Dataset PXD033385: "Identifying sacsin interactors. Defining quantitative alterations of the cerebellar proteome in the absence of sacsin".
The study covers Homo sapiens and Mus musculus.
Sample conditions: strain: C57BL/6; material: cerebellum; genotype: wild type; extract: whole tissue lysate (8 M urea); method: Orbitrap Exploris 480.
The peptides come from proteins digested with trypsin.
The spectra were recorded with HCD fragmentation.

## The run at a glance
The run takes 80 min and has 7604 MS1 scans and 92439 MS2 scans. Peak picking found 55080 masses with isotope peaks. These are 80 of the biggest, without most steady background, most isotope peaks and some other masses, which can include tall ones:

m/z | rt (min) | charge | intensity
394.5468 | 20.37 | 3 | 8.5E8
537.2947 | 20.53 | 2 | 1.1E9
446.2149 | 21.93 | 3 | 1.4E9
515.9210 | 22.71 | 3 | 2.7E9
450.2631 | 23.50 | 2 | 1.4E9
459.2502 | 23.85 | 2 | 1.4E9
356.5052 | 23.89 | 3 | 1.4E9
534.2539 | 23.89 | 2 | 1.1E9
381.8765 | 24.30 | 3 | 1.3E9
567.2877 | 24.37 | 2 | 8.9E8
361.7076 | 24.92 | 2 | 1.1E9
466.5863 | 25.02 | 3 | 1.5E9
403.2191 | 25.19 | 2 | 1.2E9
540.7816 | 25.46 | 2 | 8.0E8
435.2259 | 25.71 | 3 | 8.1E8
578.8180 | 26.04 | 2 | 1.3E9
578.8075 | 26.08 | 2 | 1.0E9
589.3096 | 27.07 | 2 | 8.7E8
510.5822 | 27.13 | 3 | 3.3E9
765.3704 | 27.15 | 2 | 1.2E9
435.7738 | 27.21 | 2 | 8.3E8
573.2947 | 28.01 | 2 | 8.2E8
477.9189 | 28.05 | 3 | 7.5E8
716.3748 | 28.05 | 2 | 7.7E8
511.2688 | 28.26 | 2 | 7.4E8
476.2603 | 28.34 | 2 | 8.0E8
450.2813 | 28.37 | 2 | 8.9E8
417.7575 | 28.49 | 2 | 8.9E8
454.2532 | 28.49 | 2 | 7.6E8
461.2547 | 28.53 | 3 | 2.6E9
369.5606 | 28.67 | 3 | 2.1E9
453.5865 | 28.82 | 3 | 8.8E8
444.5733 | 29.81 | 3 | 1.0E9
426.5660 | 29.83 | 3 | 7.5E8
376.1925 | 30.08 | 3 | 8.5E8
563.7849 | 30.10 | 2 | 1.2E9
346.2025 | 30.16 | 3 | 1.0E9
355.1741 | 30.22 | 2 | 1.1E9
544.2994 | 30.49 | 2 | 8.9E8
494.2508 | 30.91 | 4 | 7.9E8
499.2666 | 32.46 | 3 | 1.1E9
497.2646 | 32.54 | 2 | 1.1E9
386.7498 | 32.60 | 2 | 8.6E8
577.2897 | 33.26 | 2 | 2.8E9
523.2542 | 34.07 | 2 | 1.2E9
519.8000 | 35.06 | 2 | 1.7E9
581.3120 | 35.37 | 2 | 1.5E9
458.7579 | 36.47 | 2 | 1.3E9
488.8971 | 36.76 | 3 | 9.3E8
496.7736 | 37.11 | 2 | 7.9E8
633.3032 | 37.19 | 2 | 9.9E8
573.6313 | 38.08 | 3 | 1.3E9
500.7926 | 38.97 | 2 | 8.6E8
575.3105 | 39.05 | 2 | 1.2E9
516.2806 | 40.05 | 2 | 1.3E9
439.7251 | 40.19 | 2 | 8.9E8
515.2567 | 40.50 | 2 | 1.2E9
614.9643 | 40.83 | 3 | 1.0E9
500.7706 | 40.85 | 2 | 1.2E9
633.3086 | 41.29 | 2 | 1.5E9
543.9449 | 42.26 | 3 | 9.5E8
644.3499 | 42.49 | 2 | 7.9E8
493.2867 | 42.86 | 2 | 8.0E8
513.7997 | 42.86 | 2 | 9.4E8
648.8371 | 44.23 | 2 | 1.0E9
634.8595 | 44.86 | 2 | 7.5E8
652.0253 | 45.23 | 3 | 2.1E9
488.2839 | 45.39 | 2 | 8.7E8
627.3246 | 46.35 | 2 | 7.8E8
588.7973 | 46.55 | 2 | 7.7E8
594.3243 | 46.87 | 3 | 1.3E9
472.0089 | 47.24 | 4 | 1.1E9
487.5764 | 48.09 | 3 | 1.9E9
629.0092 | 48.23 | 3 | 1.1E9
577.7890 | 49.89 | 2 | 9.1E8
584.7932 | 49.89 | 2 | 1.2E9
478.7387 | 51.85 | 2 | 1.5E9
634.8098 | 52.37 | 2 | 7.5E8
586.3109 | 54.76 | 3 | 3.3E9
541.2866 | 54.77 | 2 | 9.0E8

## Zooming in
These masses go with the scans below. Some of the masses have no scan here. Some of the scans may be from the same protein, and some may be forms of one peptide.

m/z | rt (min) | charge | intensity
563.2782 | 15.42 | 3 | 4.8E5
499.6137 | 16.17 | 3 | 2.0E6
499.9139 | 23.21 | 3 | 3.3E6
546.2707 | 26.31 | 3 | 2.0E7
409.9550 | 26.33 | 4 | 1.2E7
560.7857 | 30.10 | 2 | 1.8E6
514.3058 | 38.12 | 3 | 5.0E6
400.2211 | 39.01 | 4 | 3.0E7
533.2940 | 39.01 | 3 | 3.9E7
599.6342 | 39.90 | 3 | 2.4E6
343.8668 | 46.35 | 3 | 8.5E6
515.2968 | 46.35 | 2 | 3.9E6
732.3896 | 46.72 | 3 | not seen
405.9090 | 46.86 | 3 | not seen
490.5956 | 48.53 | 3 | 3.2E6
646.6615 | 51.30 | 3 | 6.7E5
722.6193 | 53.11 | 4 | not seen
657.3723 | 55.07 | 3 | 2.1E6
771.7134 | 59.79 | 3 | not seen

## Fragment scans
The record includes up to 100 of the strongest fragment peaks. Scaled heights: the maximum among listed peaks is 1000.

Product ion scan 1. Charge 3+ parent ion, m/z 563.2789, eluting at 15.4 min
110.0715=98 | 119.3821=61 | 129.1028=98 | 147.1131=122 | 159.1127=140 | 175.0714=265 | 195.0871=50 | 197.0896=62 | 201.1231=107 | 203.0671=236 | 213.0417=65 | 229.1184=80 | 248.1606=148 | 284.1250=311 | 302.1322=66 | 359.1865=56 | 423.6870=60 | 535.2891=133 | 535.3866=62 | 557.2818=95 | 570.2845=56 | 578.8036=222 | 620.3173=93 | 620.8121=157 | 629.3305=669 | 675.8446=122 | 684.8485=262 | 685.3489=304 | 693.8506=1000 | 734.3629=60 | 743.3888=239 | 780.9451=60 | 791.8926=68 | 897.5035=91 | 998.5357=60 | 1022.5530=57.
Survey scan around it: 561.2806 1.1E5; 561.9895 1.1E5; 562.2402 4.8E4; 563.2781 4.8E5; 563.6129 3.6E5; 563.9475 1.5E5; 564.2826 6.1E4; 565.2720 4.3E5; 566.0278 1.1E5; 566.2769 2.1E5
Leading candidate: DSVETSATHREVQTK
Probability correct: 0.99
Protein: Dystonin (Dst, Q91ZU6)
Labelled peaks: H immonium = 110.0715; y1-18 = 129.1028; y1 = 147.1131; a2 = 175.0714; int VE-28 = 201.1231; b2 = 203.0671; int VE = 229.1184; y2 = 248.1606; b3-18 = 284.1250; b3 = 302.1322; y3-17 = 359.1865; y9^2 = 535.2891; precursor-18^3 = 557.2818; y10-17^2 = 570.2845; y10^2 = 578.8036; y11-18^2 = 620.3173; y11-17^2 = 620.8121; y11^2 = 629.3305; y12-18^2 = 684.8485; y12-17^2 = 685.3489; y12^2 = 693.8506; y13^2 = 743.3888; y7 = 897.5035; y8 = 998.5357

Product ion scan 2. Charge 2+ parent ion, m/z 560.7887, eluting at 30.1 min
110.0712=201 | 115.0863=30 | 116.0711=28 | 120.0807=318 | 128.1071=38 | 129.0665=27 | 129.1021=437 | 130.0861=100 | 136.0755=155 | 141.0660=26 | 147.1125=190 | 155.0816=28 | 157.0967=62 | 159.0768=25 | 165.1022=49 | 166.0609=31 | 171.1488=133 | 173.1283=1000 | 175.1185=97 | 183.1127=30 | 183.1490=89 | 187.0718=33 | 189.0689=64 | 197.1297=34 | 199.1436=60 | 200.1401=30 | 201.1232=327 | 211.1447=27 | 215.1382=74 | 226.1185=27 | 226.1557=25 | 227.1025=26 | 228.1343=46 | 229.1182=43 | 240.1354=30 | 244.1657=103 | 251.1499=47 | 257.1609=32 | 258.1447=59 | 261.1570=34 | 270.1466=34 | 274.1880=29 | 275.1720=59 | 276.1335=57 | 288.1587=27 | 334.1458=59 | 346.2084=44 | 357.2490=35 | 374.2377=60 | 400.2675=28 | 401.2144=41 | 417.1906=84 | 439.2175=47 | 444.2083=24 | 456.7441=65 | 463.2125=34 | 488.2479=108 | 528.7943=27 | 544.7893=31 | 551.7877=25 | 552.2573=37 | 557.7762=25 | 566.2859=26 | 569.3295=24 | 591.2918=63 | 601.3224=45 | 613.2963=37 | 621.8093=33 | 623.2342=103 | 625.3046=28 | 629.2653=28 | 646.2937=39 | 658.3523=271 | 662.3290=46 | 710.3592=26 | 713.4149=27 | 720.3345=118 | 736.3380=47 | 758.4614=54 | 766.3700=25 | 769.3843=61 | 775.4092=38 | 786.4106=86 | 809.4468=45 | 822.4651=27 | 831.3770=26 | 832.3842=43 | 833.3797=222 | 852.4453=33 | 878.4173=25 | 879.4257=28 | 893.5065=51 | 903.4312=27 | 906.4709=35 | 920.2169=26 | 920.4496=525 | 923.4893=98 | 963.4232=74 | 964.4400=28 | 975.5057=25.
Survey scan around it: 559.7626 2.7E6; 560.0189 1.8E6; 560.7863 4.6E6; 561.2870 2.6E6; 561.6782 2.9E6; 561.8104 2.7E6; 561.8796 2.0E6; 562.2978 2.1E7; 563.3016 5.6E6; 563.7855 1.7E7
Leading candidate: TVSLENMAQK
Probability correct: 0.99
Protein: Dystonin (Dst, Q91ZU6)
Labelled peaks: y1-18 = 129.1021; y1-17 = 130.0861; y1 = 147.1125; a2 = 173.1283; b2-18 = 183.1127; b2 = 201.1232; y2-18 = 257.1609; y2-17 = 258.1447; b3-18 = 270.1466; y2 = 275.1720; b3 = 288.1587; y3 = 346.2084; int SLEN = 444.2083; y5 = 591.2918; y6 = 720.3345; y8-17 = 903.4312; y8 = 920.4496

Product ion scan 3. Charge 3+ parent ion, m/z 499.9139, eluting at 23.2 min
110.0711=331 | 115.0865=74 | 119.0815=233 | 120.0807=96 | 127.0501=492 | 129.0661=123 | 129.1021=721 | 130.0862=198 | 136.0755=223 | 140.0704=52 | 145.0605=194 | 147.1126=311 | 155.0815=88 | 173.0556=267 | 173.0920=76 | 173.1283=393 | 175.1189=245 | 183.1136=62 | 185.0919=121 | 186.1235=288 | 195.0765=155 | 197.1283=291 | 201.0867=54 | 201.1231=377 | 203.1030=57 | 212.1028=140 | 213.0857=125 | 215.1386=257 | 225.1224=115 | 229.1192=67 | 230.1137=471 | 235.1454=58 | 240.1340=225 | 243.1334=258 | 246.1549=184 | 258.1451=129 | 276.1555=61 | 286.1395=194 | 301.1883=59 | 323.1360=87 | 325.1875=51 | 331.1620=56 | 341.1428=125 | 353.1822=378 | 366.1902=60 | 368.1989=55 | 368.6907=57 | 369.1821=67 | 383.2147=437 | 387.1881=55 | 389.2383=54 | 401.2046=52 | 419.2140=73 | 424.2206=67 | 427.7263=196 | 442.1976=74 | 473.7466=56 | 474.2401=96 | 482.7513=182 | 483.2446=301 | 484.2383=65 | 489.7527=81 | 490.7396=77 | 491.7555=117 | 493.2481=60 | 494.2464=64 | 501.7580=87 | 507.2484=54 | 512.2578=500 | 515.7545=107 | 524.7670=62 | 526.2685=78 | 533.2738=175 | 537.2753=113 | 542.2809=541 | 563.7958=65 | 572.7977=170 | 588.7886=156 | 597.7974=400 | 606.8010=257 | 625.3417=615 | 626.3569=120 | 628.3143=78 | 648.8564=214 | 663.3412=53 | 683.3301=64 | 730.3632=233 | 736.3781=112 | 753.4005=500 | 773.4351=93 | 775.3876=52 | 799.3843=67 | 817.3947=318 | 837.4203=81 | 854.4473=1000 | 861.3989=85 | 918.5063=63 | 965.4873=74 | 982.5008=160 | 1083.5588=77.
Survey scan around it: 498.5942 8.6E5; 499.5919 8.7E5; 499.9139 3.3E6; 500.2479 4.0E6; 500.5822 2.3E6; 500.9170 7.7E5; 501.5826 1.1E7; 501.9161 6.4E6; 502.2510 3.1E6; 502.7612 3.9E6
Leading candidate: GDLETQTQLEHAR
Probability correct: 0.99
Protein: CAP-Gly domain-containing linker protein 2 (Clip2, Q9Z0H8)
Labelled peaks: H immonium = 110.0711; a2 = 145.0605; b2 = 173.0556; y1 = 175.1189; int DL-28 = 201.1231; int TQ-18 = 212.1028; int LE-28 = 215.1386; int LE-18 = 225.1224; int DL = 229.1192; int TQ = 230.1137; int LE = 243.1334; y2 = 246.1549; a3 = 258.1451; b3 = 286.1395; int TQT = 331.1620; y3-17 = 366.1902; y6-18^2 = 368.1989; y6-17^2 = 368.6907; y3 = 383.2147; y7-17^2 = 419.2140; y7^2 = 427.7263; y8-18^2 = 482.7513; y8-17^2 = 483.2446; y8^2 = 491.7555; y4-18 = 494.2464; y4 = 512.2578; y9-18^2 = 533.2738; y9^2 = 542.2809; y10-18^2 = 597.7974; y10^2 = 606.8010; y5 = 625.3417; y11^2 = 663.3412; y6-17 = 736.3781; y6 = 753.4005; y7-17 = 837.4203; y7 = 854.4473; y8-17 = 965.4873; y8 = 982.5008; y9 = 1083.5588

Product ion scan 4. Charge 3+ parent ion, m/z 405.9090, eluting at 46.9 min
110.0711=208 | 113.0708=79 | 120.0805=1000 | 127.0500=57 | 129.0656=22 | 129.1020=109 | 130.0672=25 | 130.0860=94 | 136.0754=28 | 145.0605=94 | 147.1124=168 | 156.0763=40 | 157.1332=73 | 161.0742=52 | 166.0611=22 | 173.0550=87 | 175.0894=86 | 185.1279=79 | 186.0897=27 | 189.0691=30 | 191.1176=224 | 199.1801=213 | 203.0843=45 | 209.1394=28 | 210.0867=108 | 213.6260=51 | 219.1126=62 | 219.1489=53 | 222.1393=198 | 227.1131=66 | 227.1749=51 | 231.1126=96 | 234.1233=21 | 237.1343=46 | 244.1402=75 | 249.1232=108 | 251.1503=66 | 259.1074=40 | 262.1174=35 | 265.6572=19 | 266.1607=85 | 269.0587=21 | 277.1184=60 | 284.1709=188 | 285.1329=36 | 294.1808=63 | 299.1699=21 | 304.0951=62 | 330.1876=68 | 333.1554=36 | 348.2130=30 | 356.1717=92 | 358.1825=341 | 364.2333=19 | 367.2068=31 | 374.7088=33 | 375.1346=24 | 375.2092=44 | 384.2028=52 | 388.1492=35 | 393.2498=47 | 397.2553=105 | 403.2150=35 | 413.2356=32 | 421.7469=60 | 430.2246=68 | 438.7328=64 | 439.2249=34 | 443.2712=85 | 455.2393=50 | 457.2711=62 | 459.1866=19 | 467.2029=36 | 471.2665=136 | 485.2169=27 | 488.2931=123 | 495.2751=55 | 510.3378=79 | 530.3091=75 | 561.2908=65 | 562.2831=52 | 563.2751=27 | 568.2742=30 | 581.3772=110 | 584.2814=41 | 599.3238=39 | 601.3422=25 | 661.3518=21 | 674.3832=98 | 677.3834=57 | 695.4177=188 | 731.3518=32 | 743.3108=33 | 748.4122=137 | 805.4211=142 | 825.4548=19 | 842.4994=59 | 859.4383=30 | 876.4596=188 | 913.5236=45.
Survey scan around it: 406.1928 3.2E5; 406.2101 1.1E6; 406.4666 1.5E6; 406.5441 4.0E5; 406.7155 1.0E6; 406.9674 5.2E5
Leading candidate: LIIAMLEREK
Probability correct: 0.99
Protein: Dystonin (Dst, Q91ZU6)
Labelled peaks: y1-18 = 129.1020; y2-17^2 = 130.0672; y1-17 = 130.0860; y1 = 147.1124; a2 = 199.1801; b2 = 227.1749; y6^2 = 403.2150; y7-17^2 = 430.2246; y7^2 = 438.7328; y8^2 = 495.2751; y5 = 674.3832; y6 = 805.4211; y7-17 = 859.4383; y7 = 876.4596
Probable co-eluting peptide: DGMAFNALIHK (3+), giving b2 = 173.0550; y2 = 284.1709; b3 = 304.0951; b4 = 375.1346; y3 = 397.2553; y4 = 510.3378; y5 = 581.3772; y6 = 695.4177; y8 = 913.5236

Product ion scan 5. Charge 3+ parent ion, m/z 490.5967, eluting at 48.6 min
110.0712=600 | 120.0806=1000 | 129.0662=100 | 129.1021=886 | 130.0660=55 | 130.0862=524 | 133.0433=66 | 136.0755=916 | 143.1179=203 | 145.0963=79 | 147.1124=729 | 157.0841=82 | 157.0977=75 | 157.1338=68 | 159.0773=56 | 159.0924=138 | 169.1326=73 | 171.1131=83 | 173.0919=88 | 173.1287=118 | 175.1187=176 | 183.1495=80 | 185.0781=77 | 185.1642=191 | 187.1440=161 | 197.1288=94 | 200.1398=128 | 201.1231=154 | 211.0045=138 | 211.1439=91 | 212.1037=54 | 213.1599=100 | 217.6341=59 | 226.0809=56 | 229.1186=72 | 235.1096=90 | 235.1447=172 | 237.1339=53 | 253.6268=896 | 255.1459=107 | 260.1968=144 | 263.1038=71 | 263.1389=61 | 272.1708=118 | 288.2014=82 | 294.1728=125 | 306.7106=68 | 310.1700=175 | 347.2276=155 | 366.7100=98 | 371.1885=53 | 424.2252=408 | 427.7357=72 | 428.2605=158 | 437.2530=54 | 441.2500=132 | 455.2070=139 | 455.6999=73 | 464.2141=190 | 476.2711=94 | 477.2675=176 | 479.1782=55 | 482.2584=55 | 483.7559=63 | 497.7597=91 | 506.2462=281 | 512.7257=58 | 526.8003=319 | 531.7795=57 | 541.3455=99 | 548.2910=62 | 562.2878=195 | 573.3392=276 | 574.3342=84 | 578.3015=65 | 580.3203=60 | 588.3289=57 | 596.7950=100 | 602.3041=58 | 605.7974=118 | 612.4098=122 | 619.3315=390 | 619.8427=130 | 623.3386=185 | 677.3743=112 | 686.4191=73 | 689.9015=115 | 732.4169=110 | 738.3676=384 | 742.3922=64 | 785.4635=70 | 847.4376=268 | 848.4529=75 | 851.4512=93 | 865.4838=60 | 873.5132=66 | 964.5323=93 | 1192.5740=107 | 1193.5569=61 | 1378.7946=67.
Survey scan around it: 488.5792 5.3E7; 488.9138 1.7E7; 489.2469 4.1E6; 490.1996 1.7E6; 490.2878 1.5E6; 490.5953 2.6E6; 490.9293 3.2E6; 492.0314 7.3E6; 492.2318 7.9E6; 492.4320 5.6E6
Leading candidate: HRPDLLDFESLK
Probability correct: 0.99
Protein: Spectrin beta chain (Sptbn2, Q68FG2)
Labelled peaks: H immonium = 110.0712; F immonium = 120.0806; y1-18 = 129.1021; y1-17 = 130.0862; y1 = 147.1124; int SL-28 = 173.1287; int SL = 201.1231; int DL = 229.1186; int DF-28 = 235.1096; b4^2 = 253.6268; y2 = 260.1968; int DF = 263.1038; b5^2 = 310.1700; y3 = 347.2276; b6^2 = 366.7100; b7^2 = 424.2252; y4 = 476.2711; int DFES = 479.1782; b8^2 = 497.7597; b4 = 506.2462; b9^2 = 562.2878; b10-18^2 = 596.7950; b5-17 = 602.3041; b10^2 = 605.7974; b5 = 619.3315; y5 = 623.3386; b6 = 732.4169; y6 = 738.3676; b7 = 847.4376; y7 = 851.4512; y8 = 964.5323; b10-18 = 1192.5740; b10-17 = 1193.5569

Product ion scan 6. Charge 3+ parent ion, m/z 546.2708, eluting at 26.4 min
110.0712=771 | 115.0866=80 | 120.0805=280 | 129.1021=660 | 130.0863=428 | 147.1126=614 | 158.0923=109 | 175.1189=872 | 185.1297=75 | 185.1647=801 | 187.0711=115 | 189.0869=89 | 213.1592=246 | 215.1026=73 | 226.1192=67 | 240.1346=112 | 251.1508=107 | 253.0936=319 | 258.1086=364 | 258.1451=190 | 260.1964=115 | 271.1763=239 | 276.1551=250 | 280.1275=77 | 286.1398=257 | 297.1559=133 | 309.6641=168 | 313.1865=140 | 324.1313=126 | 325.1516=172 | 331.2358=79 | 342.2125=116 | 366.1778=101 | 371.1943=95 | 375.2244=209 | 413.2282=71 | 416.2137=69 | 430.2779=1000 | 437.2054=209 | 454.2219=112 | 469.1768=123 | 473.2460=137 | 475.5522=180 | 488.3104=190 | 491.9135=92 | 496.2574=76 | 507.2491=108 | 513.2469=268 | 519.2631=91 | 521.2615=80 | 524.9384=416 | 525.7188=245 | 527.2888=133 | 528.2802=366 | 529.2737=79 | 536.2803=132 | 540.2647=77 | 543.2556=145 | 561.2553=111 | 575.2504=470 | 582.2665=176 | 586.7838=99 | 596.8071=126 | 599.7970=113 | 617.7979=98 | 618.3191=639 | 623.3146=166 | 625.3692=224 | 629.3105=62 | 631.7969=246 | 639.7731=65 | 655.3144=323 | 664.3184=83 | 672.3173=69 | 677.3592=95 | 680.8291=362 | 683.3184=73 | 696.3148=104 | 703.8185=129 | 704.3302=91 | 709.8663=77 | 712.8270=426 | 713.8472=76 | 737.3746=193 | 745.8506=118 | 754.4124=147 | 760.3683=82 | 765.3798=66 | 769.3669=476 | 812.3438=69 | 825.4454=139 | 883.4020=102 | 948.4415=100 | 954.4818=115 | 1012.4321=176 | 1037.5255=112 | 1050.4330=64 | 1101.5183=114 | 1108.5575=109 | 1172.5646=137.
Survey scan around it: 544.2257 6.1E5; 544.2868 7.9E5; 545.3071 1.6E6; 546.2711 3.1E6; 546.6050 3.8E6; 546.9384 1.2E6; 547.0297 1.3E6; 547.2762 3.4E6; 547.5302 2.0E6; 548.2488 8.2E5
Leading candidate: VLDHAM(+15.99)EAEHLVEK
Probability correct: 0.99
Protein: Spectrin beta chain (Sptbn2, Q68FG2)
Labelled peaks: H immonium = 110.0712; y1-18 = 129.1021; y1-17 = 130.0863; y1 = 147.1126; a2 = 185.1647; b2 = 213.1592; int HL = 251.1508; int DH = 253.0936; y2-18 = 258.1451; y2 = 276.1551; y5^2 = 313.1865; int DHA = 324.1313; int LDH = 366.1778; y3 = 375.2244; y7^2 = 413.2282; y12^3 = 475.5522; y4 = 488.3104; y13^3 = 513.2469; precursor-64^3 = 524.9384; b5 = 536.2803; precursor-18^3 = 540.2647; b10^2 = 575.2504; y10^2 = 586.7838; y11-64^2 = 623.3146; y5 = 625.3692; b11^2 = 631.7969; y11^2 = 655.3144; b12-18^2 = 672.3173; y12-64^2 = 680.8291; b6 = 683.3184; y12-18^2 = 703.8185; y12^2 = 712.8270; y6-17 = 737.3746; b13^2 = 745.8506; y6 = 754.4124; y13-18^2 = 760.3683; y13^2 = 769.3669; y7 = 825.4454; b8 = 883.4020; b9-64 = 948.4415; y8 = 954.4818; b9 = 1012.4321; y9-64 = 1037.5255; y9 = 1101.5183; y10-64 = 1108.5575; y10 = 1172.5646

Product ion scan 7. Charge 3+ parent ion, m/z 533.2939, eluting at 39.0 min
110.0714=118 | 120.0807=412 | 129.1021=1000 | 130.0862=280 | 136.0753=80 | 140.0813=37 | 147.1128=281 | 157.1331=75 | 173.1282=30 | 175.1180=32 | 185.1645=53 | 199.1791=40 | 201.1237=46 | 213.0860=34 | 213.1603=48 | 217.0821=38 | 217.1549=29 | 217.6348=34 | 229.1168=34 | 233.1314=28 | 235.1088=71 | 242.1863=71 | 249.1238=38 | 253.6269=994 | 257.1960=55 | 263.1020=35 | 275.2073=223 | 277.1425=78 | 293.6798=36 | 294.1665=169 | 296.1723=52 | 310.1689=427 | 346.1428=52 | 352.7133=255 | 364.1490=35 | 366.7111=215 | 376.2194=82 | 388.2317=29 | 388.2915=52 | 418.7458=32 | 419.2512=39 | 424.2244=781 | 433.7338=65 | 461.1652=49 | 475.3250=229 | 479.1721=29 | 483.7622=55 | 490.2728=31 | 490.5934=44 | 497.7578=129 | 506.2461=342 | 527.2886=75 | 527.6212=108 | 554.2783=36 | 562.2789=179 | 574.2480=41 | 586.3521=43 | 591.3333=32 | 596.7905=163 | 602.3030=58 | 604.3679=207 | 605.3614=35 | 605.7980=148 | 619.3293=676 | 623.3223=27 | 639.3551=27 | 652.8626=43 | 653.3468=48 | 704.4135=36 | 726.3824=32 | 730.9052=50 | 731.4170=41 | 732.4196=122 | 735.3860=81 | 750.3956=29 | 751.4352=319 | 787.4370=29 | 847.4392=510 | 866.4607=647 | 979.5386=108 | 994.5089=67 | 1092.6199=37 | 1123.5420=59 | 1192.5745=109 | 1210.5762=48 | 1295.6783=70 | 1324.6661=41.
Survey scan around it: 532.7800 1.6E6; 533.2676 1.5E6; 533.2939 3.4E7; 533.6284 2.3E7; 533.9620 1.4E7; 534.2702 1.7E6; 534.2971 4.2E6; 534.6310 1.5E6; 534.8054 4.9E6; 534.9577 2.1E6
Relative to scan 5, the neutral mass is about 128.09 Da heavier. Shared peaks include scan 5's b6, b6^2, b7, b7^2, b8^2, b9^2, b10^2 and y1. Shifted by that mass: that scan's y2 to 388.2915 (y3 here), y3 to 475.3250 (y4 here), y4 to 604.3679 (y5 here), y5 to 751.4352 (y6 here), y6 to 866.4607 (y7 here).
Leading candidate: HRPDLLDFESLKK
Probability correct: 0.99
Protein: Spectrin beta chain (Sptbn2, Q68FG2)
Labelled peaks: H immonium = 110.0714; F immonium = 120.0807; y1-18 = 129.1021; y1-17 = 130.0862; y1 = 147.1128; int SL-28 = 173.1282; int SL = 201.1237; int PD = 213.0860; int ES = 217.0821; int DL = 229.1168; int DF-28 = 235.1088; int LK = 242.1863; b4^2 = 253.6269; y2-18 = 257.1960; int DF = 263.1020; y2 = 275.2073; b2-17 = 277.1425; y5-18^2 = 293.6798; b2 = 294.1665; b5^2 = 310.1689; int FES = 364.1490; b6^2 = 366.7111; y6^2 = 376.2194; y3 = 388.2915; b7^2 = 424.2244; y7^2 = 433.7338; y4 = 475.3250; y8^2 = 490.2728; b8^2 = 497.7578; b4 = 506.2461; precursor-18^3 = 527.2886; precursor-17^3 = 527.6212; int PDLLD = 554.2783; b9^2 = 562.2789; y5-18 = 586.3521; a5 = 591.3333; b10-18^2 = 596.7905; b5-17 = 602.3030; y5 = 604.3679; b10^2 = 605.7980; b5 = 619.3293; y11^2 = 652.8626; b12^2 = 726.3824; y12^2 = 730.9052; b6 = 732.4196; y6 = 751.4352; b7 = 847.4392; y7 = 866.4607; y8 = 979.5386; b8 = 994.5089; y9 = 1092.6199; b9 = 1123.5420; b10-18 = 1192.5745; b10 = 1210.5762

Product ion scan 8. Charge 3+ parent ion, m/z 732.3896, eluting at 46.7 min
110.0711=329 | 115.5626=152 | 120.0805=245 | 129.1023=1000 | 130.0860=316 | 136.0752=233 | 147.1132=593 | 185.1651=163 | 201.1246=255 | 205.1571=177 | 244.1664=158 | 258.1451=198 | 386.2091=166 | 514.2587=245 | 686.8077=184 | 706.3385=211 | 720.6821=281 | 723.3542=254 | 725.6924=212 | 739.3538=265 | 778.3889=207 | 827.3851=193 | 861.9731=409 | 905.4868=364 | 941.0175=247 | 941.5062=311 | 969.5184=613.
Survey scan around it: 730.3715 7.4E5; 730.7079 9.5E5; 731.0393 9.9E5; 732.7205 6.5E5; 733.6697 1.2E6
Leading candidate: SGLGASPLQSAR(+14.02)SLPGNAPC(+57.02)LK
Probability correct: 0.30
Other possibilities: another sequence or form (0.70)
Protein: AMP deaminase 2 (Ampd2, Q9DBT5), if the peptide is right
Labelled peaks: y1-18 = 129.1023; y1-17 = 130.0860; y1 = 147.1132; b3 = 258.1451; b5 = 386.2091; y16^2 = 861.9731; y17^2 = 905.4868; y18^2 = 941.0175; a11 = 941.5062; b11 = 969.5184

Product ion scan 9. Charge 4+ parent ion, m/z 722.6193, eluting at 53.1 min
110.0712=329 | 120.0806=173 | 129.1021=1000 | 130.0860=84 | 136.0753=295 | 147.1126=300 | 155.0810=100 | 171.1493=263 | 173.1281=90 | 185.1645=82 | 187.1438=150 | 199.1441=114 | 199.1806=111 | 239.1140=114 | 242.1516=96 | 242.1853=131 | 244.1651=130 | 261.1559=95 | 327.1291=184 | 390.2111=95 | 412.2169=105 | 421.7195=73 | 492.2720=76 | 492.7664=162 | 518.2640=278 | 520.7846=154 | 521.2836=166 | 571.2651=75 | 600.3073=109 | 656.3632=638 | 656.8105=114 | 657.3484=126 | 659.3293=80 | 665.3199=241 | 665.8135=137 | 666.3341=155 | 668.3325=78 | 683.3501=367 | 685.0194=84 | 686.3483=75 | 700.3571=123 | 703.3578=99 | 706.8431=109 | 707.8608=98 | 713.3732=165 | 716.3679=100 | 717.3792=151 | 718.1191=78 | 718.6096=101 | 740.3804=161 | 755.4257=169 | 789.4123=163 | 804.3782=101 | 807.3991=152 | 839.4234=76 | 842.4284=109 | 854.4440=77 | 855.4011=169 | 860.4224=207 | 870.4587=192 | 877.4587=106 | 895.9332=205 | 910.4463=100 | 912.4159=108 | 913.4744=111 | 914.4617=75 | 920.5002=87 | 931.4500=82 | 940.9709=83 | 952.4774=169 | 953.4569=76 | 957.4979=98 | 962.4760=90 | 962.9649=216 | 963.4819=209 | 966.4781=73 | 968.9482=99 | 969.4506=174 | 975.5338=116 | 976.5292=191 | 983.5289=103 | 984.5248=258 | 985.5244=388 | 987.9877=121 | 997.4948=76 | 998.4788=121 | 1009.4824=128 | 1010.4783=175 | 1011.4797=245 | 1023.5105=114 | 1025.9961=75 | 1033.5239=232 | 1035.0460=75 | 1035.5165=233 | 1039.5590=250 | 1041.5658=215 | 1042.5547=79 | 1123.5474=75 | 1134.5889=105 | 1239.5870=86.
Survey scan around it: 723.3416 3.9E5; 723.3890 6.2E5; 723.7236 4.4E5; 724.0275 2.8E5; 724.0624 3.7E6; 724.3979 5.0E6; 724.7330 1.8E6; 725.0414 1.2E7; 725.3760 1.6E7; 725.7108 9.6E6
Leading candidate: SRVQELEAALATARQEHSELTEQYK
Probability correct: 0.90
Protein: Calcium-binding and coiled-coil domain-containing protein 1 (Calcoco1, Q8CGU1)
Labelled peaks: H immonium = 110.0712; y1-18 = 129.1021; y1-17 = 130.0860; Y immonium = 136.0753; y1 = 147.1126; b7^2 = 421.7195; b9^2 = 492.7664; b5 = 600.3073; y5 = 668.3325; precursor-18^4 = 718.1191; b7 = 842.4284; y14^2 = 860.4224; b16^2 = 877.4587; y15^2 = 895.9332; y7 = 910.4463; b8 = 913.4744; b24^3 = 914.4617; y16^2 = 952.4774; b9 = 984.5248; y17^2 = 987.9877; y8 = 997.4948; y18^2 = 1023.5105

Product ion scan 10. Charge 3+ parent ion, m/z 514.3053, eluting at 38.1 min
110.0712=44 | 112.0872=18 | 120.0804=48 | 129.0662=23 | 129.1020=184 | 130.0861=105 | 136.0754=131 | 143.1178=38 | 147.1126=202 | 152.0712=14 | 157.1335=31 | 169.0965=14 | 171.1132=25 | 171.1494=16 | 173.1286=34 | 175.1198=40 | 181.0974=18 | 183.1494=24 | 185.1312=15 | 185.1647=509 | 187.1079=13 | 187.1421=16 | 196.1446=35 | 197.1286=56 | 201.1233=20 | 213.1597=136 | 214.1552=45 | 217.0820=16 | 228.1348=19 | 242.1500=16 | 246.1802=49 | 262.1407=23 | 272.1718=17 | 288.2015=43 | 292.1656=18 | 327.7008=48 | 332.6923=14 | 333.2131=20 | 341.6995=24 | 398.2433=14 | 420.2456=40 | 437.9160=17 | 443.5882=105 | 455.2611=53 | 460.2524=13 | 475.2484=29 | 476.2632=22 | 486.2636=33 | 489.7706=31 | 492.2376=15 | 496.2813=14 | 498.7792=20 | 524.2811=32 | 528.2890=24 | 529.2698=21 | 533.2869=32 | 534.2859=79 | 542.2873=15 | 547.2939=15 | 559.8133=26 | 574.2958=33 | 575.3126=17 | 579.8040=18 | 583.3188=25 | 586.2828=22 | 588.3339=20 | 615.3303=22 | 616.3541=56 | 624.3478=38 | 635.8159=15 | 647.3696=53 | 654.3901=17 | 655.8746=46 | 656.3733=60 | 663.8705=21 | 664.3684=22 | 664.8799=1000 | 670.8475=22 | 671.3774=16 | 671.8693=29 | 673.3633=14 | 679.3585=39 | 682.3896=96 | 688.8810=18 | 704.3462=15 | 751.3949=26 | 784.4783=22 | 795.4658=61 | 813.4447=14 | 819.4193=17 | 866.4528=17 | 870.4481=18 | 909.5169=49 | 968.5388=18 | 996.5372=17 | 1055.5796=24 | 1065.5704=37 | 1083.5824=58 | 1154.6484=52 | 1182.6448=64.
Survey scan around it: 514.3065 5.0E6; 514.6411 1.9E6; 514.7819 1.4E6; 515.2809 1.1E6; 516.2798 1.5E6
Leading candidate: VIPLRESVLNSSVK
Probability correct: 0.99
Protein: CAP-Gly domain-containing linker protein 2 (Clip2, Q9Z0H8)
Labelled peaks: R-17 immonium = 112.0872; y1-18 = 129.1020; y1-17 = 130.0861; y1 = 147.1126; int SV-18 = 169.0965; a2 = 185.1647; int SV = 187.1079; b2 = 213.1597; int ES = 217.0820; int LN = 228.1348; y2 = 246.1802; y3 = 333.2131; b7^2 = 398.2433; y4 = 420.2456; y12^3 = 443.5882; int LRES = 486.2636; y5 = 534.2859; y10^2 = 559.8133; int PLRES = 583.3188; y11^2 = 616.3541; y6 = 647.3696; y12-18^2 = 655.8746; y12-17^2 = 656.3733; y12^2 = 664.8799; int PLRESV = 682.3896; b7 = 795.4658

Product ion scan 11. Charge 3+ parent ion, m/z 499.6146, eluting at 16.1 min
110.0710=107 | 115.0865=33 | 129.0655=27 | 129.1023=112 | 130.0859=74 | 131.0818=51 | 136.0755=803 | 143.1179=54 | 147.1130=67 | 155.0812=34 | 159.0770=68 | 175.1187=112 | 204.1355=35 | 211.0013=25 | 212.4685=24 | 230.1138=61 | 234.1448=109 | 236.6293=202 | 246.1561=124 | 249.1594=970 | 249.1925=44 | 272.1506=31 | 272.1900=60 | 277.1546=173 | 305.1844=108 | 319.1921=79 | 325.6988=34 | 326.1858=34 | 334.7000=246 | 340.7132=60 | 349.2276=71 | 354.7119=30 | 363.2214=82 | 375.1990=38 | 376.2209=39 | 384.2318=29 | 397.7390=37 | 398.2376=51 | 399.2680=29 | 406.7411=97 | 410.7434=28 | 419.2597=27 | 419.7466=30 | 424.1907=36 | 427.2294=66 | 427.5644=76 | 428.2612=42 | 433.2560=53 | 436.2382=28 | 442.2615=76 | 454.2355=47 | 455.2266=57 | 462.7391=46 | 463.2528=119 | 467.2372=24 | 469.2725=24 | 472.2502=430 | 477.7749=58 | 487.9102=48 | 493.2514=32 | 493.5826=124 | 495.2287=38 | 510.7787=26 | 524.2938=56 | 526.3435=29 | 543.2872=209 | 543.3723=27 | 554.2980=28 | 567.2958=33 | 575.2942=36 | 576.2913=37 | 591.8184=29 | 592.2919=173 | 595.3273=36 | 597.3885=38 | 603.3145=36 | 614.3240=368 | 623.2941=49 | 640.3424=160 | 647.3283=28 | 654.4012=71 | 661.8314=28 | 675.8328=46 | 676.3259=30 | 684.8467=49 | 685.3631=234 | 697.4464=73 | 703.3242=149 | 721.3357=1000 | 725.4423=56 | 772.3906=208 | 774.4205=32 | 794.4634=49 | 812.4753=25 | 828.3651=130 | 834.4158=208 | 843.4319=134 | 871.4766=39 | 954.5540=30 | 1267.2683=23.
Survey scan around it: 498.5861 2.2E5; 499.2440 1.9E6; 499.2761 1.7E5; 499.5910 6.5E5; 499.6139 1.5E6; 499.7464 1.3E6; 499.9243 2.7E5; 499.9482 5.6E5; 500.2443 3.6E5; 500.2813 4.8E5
Leading candidate: KRAGLQASAAAPEAR
Probability correct: 0.99
Protein: AMP deaminase 2 (Ampd2, Q9DBT5)
Labelled peaks: y1 = 175.1187; int ASA = 230.1138; y4^2 = 236.6293; y2 = 246.1561; y5^2 = 272.1506; b6-17^2 = 319.1921; b7-17^2 = 354.7119; b7^2 = 363.2214; y3 = 375.1990; b8-18^2 = 397.7390; b8^2 = 406.7411; b9-18^2 = 433.2560; b9^2 = 442.2615; y4-18 = 454.2355; y4-17 = 455.2266; y4 = 472.2502; b10^2 = 477.7749; b5 = 526.3435; y5 = 543.2872; y6 = 614.3240; b6 = 654.4012; y7 = 685.3631; a7 = 697.4464; b7 = 725.4423; y8 = 772.3906; b8-18 = 794.4634; b8 = 812.4753; y9 = 843.4319; b10 = 954.5540

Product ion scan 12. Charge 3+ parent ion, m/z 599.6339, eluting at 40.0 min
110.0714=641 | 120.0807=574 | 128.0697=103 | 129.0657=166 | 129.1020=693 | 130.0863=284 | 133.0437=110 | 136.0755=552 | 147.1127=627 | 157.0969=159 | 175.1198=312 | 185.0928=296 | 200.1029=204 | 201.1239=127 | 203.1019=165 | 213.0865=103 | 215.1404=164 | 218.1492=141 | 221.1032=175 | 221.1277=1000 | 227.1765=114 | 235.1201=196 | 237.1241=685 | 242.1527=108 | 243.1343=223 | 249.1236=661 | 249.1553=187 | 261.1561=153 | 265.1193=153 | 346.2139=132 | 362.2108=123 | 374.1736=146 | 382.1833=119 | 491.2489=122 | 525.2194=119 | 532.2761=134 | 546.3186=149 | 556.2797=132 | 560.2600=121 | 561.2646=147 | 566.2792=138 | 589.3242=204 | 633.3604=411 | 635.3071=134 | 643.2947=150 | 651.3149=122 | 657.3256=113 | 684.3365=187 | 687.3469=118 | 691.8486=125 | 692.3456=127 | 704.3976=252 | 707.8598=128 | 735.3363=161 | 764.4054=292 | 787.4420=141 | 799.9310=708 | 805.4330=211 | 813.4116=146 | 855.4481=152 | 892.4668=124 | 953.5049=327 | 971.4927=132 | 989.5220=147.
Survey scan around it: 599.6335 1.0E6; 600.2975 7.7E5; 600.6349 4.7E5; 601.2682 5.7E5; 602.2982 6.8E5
Leading candidate: TFIETTDPSTASSLQAK
Probability correct: 0.99
Protein: Dystonin (Dst, Q91ZU6)
Labelled peaks: F immonium = 120.0807; y1-18 = 129.1020; y1-17 = 130.0863; y1 = 147.1127; y2-17 = 201.1239; y2 = 218.1492; a2 = 221.1277; b2 = 249.1236; y3 = 346.2139; b3 = 362.2108; b4 = 491.2489; y5 = 546.3186; y6 = 633.3604; y7 = 704.3976; y8-18 = 787.4420; y8 = 805.4330; y9 = 892.4668; y10 = 989.5220

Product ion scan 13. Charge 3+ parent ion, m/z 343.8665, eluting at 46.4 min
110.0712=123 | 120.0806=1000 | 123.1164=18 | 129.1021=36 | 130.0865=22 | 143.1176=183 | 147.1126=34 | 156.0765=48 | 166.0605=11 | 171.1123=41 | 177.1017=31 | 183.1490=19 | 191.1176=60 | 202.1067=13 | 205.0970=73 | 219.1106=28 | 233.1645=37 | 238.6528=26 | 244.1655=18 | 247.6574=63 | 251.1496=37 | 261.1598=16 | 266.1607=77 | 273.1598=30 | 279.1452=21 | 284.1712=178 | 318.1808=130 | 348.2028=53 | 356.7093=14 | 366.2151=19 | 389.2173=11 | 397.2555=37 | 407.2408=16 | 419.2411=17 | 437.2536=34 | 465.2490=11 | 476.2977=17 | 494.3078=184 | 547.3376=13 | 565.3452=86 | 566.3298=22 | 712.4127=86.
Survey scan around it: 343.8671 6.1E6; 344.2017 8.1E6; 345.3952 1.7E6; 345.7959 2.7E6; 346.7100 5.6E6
Leading candidate: FGLFAPIHK
Probability correct: 0.99
Protein: CAP-Gly domain-containing linker protein 2 (Clip2, Q9Z0H8)
Labelled peaks: H immonium = 110.0712; F immonium = 120.0806; y1-18 = 129.1021; y1-17 = 130.0865; int GL-28 = 143.1176; y1 = 147.1126; int GL = 171.1123; a2 = 177.1017; int FA-28 = 191.1176; b2 = 205.0970; int FA = 219.1106; int LF-28 = 233.1645; y4^2 = 247.6574; int IH = 251.1496; int LF = 261.1598; y2-18 = 266.1607; y2 = 284.1712; b3 = 318.1808; int PIH = 348.2028; y6^2 = 356.7093; int GLFA = 389.2173; y3 = 397.2555; int APIH = 419.2411; a4 = 437.2536; b4 = 465.2490; y4-18 = 476.2977; y4 = 494.3078; y5 = 565.3452; y6 = 712.4127

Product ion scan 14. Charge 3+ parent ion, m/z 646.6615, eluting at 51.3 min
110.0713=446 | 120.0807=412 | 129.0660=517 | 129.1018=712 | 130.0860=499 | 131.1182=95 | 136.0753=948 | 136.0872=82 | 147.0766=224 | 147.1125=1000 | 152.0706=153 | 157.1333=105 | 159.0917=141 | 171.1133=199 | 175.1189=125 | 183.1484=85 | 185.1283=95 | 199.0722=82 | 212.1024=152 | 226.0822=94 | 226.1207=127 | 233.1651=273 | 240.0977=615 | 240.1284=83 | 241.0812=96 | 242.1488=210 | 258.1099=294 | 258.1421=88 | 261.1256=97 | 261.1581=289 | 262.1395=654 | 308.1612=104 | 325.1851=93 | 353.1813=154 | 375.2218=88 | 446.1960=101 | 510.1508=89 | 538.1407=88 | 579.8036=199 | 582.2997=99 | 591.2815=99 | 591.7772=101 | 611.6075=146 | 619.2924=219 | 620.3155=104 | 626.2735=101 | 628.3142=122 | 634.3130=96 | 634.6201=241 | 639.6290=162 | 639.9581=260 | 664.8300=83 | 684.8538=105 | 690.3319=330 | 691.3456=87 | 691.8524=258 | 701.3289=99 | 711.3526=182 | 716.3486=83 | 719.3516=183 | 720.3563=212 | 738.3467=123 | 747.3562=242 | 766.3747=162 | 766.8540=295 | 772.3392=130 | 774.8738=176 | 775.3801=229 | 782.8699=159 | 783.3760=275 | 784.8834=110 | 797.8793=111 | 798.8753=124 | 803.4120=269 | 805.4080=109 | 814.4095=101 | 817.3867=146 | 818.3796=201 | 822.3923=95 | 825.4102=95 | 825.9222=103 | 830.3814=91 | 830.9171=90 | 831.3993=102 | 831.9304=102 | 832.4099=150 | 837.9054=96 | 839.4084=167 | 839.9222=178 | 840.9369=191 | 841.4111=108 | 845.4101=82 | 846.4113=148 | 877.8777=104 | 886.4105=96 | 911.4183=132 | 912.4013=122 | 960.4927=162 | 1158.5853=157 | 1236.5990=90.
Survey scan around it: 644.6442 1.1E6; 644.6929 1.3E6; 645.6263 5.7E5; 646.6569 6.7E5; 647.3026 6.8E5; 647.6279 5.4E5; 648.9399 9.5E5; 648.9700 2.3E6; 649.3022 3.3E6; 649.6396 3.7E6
Leading candidate: LFLAGYDPTPTMRDVNK
Probability correct: 0.90
Protein: Vacuolar protein sorting-associated protein 26A (Vps26a, P40336)
Labelled peaks: F immonium = 120.0807; y1-18 = 129.1018; y1-17 = 130.0860; Y immonium = 136.0753; y1 = 147.1125; a2 = 233.1651; int LAG = 242.1488; b2 = 261.1581; y10^2 = 579.8036; y11-18^2 = 628.3142; y13-18^2 = 738.3467; y13^2 = 747.3562; y14^2 = 782.8699; y14^2+i = 783.3760; b15-17^2 = 830.9171; b15^2 = 839.4084; y7-17 = 846.4113; y8 = 960.4927; y10 = 1158.5853

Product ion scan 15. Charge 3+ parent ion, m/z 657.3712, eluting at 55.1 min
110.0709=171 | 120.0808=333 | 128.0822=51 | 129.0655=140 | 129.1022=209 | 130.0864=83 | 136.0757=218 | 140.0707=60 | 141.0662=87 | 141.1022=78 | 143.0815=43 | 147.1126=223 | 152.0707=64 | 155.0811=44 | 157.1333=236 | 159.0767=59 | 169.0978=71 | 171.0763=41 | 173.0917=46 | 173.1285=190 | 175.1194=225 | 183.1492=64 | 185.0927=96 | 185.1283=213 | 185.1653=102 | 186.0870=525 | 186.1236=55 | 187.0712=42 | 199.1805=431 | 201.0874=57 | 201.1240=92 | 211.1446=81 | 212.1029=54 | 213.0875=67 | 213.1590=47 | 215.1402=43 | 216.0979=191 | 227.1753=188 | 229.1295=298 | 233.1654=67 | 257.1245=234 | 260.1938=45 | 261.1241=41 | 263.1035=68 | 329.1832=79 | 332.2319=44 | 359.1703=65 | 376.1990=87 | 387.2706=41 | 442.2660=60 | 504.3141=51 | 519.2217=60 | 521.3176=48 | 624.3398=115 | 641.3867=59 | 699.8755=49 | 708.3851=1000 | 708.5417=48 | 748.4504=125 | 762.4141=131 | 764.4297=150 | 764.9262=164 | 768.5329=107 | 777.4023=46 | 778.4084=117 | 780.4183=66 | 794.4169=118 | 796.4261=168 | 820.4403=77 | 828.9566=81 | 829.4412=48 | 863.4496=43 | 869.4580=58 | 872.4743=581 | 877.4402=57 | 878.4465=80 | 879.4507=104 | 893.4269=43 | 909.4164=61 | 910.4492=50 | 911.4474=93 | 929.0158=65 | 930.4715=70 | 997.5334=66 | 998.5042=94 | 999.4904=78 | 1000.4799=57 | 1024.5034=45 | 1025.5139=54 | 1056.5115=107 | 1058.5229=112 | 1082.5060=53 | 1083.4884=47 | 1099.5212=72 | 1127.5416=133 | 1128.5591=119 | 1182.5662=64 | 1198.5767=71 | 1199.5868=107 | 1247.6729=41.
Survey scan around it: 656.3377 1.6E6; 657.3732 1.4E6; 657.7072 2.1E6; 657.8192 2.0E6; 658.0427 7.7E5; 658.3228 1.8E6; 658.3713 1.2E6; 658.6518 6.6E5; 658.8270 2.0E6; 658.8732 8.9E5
Leading candidate: IISQLPAPALEYETLRR
Probability correct: 0.90
Protein: Dystonin (Dst, Q91ZU6)
Labelled peaks: Y immonium = 136.0757; y1 = 175.1194; a2 = 199.1805; b2 = 227.1753; int ISQ = 329.1832; b4 = 442.2660; y10^2 = 624.3398; y12-17^2 = 699.8755; y12^2 = 708.3851; y13^2 = 764.9262; y14^2 = 828.9566; y15^2 = 872.4743; y16^2 = 929.0158; y10 = 1247.6729

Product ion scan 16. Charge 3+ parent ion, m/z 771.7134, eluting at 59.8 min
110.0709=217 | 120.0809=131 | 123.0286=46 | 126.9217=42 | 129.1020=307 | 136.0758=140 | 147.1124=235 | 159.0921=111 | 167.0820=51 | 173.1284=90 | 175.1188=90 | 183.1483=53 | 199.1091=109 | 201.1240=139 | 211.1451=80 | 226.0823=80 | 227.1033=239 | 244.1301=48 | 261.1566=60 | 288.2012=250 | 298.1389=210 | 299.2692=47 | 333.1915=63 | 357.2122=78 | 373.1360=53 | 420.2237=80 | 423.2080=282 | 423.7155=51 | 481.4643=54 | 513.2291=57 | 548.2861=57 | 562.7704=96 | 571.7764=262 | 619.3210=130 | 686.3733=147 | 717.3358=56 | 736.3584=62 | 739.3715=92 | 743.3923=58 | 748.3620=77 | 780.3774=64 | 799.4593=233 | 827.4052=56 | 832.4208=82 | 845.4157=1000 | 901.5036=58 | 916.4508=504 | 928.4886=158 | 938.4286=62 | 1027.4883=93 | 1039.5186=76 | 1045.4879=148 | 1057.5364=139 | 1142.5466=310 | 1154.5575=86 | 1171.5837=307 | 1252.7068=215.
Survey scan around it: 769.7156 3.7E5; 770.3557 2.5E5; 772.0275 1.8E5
Leading candidate: DKLSELLEENPEAPEAQSWK
Probability correct: 0.99
Protein: Dystonin (Dst, Q91ZU6)
Labelled peaks: y1-18 = 129.1020; y1 = 147.1124; W immonium = 159.0921; int LS-28 = 173.1284; int LS = 201.1240; b2-17 = 227.1033; b2 = 244.1301; int PEA = 298.1389; y2 = 333.1915; b3 = 357.2122; int EEN = 373.1360; y3 = 420.2237; y7^2 = 423.2080; int PEAQS = 513.2291; y4 = 548.2861; y10-18^2 = 562.7704; y10^2 = 571.7764; y5 = 619.3210; b6 = 686.3733; y6 = 748.3620; b7 = 799.4593; y7-18 = 827.4052; y7 = 845.4157; y8 = 916.4508; b8 = 928.4886; y9-18 = 1027.4883; b9-18 = 1039.5186; y9 = 1045.4879; b9 = 1057.5364; y10 = 1142.5466; b10-17 = 1154.5575; b10 = 1171.5837

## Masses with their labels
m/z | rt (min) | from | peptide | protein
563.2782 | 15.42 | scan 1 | DSVETSATHREVQTK | Dst
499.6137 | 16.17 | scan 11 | KRAGLQASAAAPEAR | Ampd2
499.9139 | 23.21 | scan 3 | GDLETQTQLEHAR | Clip2
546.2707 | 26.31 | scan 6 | VLDHAM(+15.99)EAEHLVEK | Sptbn2
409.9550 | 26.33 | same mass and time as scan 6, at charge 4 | VLDHAM(+15.99)EAEHLVEK | Sptbn2
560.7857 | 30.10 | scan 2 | TVSLENMAQK | Dst
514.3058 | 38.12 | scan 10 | VIPLRESVLNSSVK | Clip2
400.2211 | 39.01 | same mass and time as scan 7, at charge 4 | HRPDLLDFESLKK | Sptbn2
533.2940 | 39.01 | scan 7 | HRPDLLDFESLKK | Sptbn2
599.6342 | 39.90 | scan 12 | TFIETTDPSTASSLQAK | Dst
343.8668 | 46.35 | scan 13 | FGLFAPIHK | Clip2
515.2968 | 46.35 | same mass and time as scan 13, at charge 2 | FGLFAPIHK | Clip2
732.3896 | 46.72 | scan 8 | SGLGASPLQSAR(+14.02)SLPGNAPC(+57.02)LK (only a guess) | Ampd2, if the peptide is right
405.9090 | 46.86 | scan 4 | LIIAMLEREK | Dst
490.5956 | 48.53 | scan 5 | HRPDLLDFESLK | Sptbn2
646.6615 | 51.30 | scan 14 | LFLAGYDPTPTMRDVNK | Vps26a
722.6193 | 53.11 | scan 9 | SRVQELEAALATARQEHSELTEQYK | Calcoco1
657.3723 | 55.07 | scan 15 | IISQLPAPALEYETLRR | Dst
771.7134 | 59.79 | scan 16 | DKLSELLEENPEAPEAQSWK | Dst

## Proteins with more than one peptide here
- Scans 1, 2, 4, 12, 15 and 16: 6 peptides of Dystonin (Dst, Q91ZU6). These scans cover residues 365-374, 3934-3948, 4154-4170, 4508-4527, 4985-4994 and 5781-5797 of its 7393 residues.
- Scans 3, 10 and 13: 3 peptides of CAP-Gly domain-containing linker protein 2 (Clip2, Q9Z0H8). These scans cover residues 185-198, 277-285 and 458-470 of its 1047 residues.
- Scans 5, 6 and 7: 3 peptides of Spectrin beta chain (Sptbn2, Q68FG2). These scans cover residues 218-230 and 296-309 of its 2388 residues.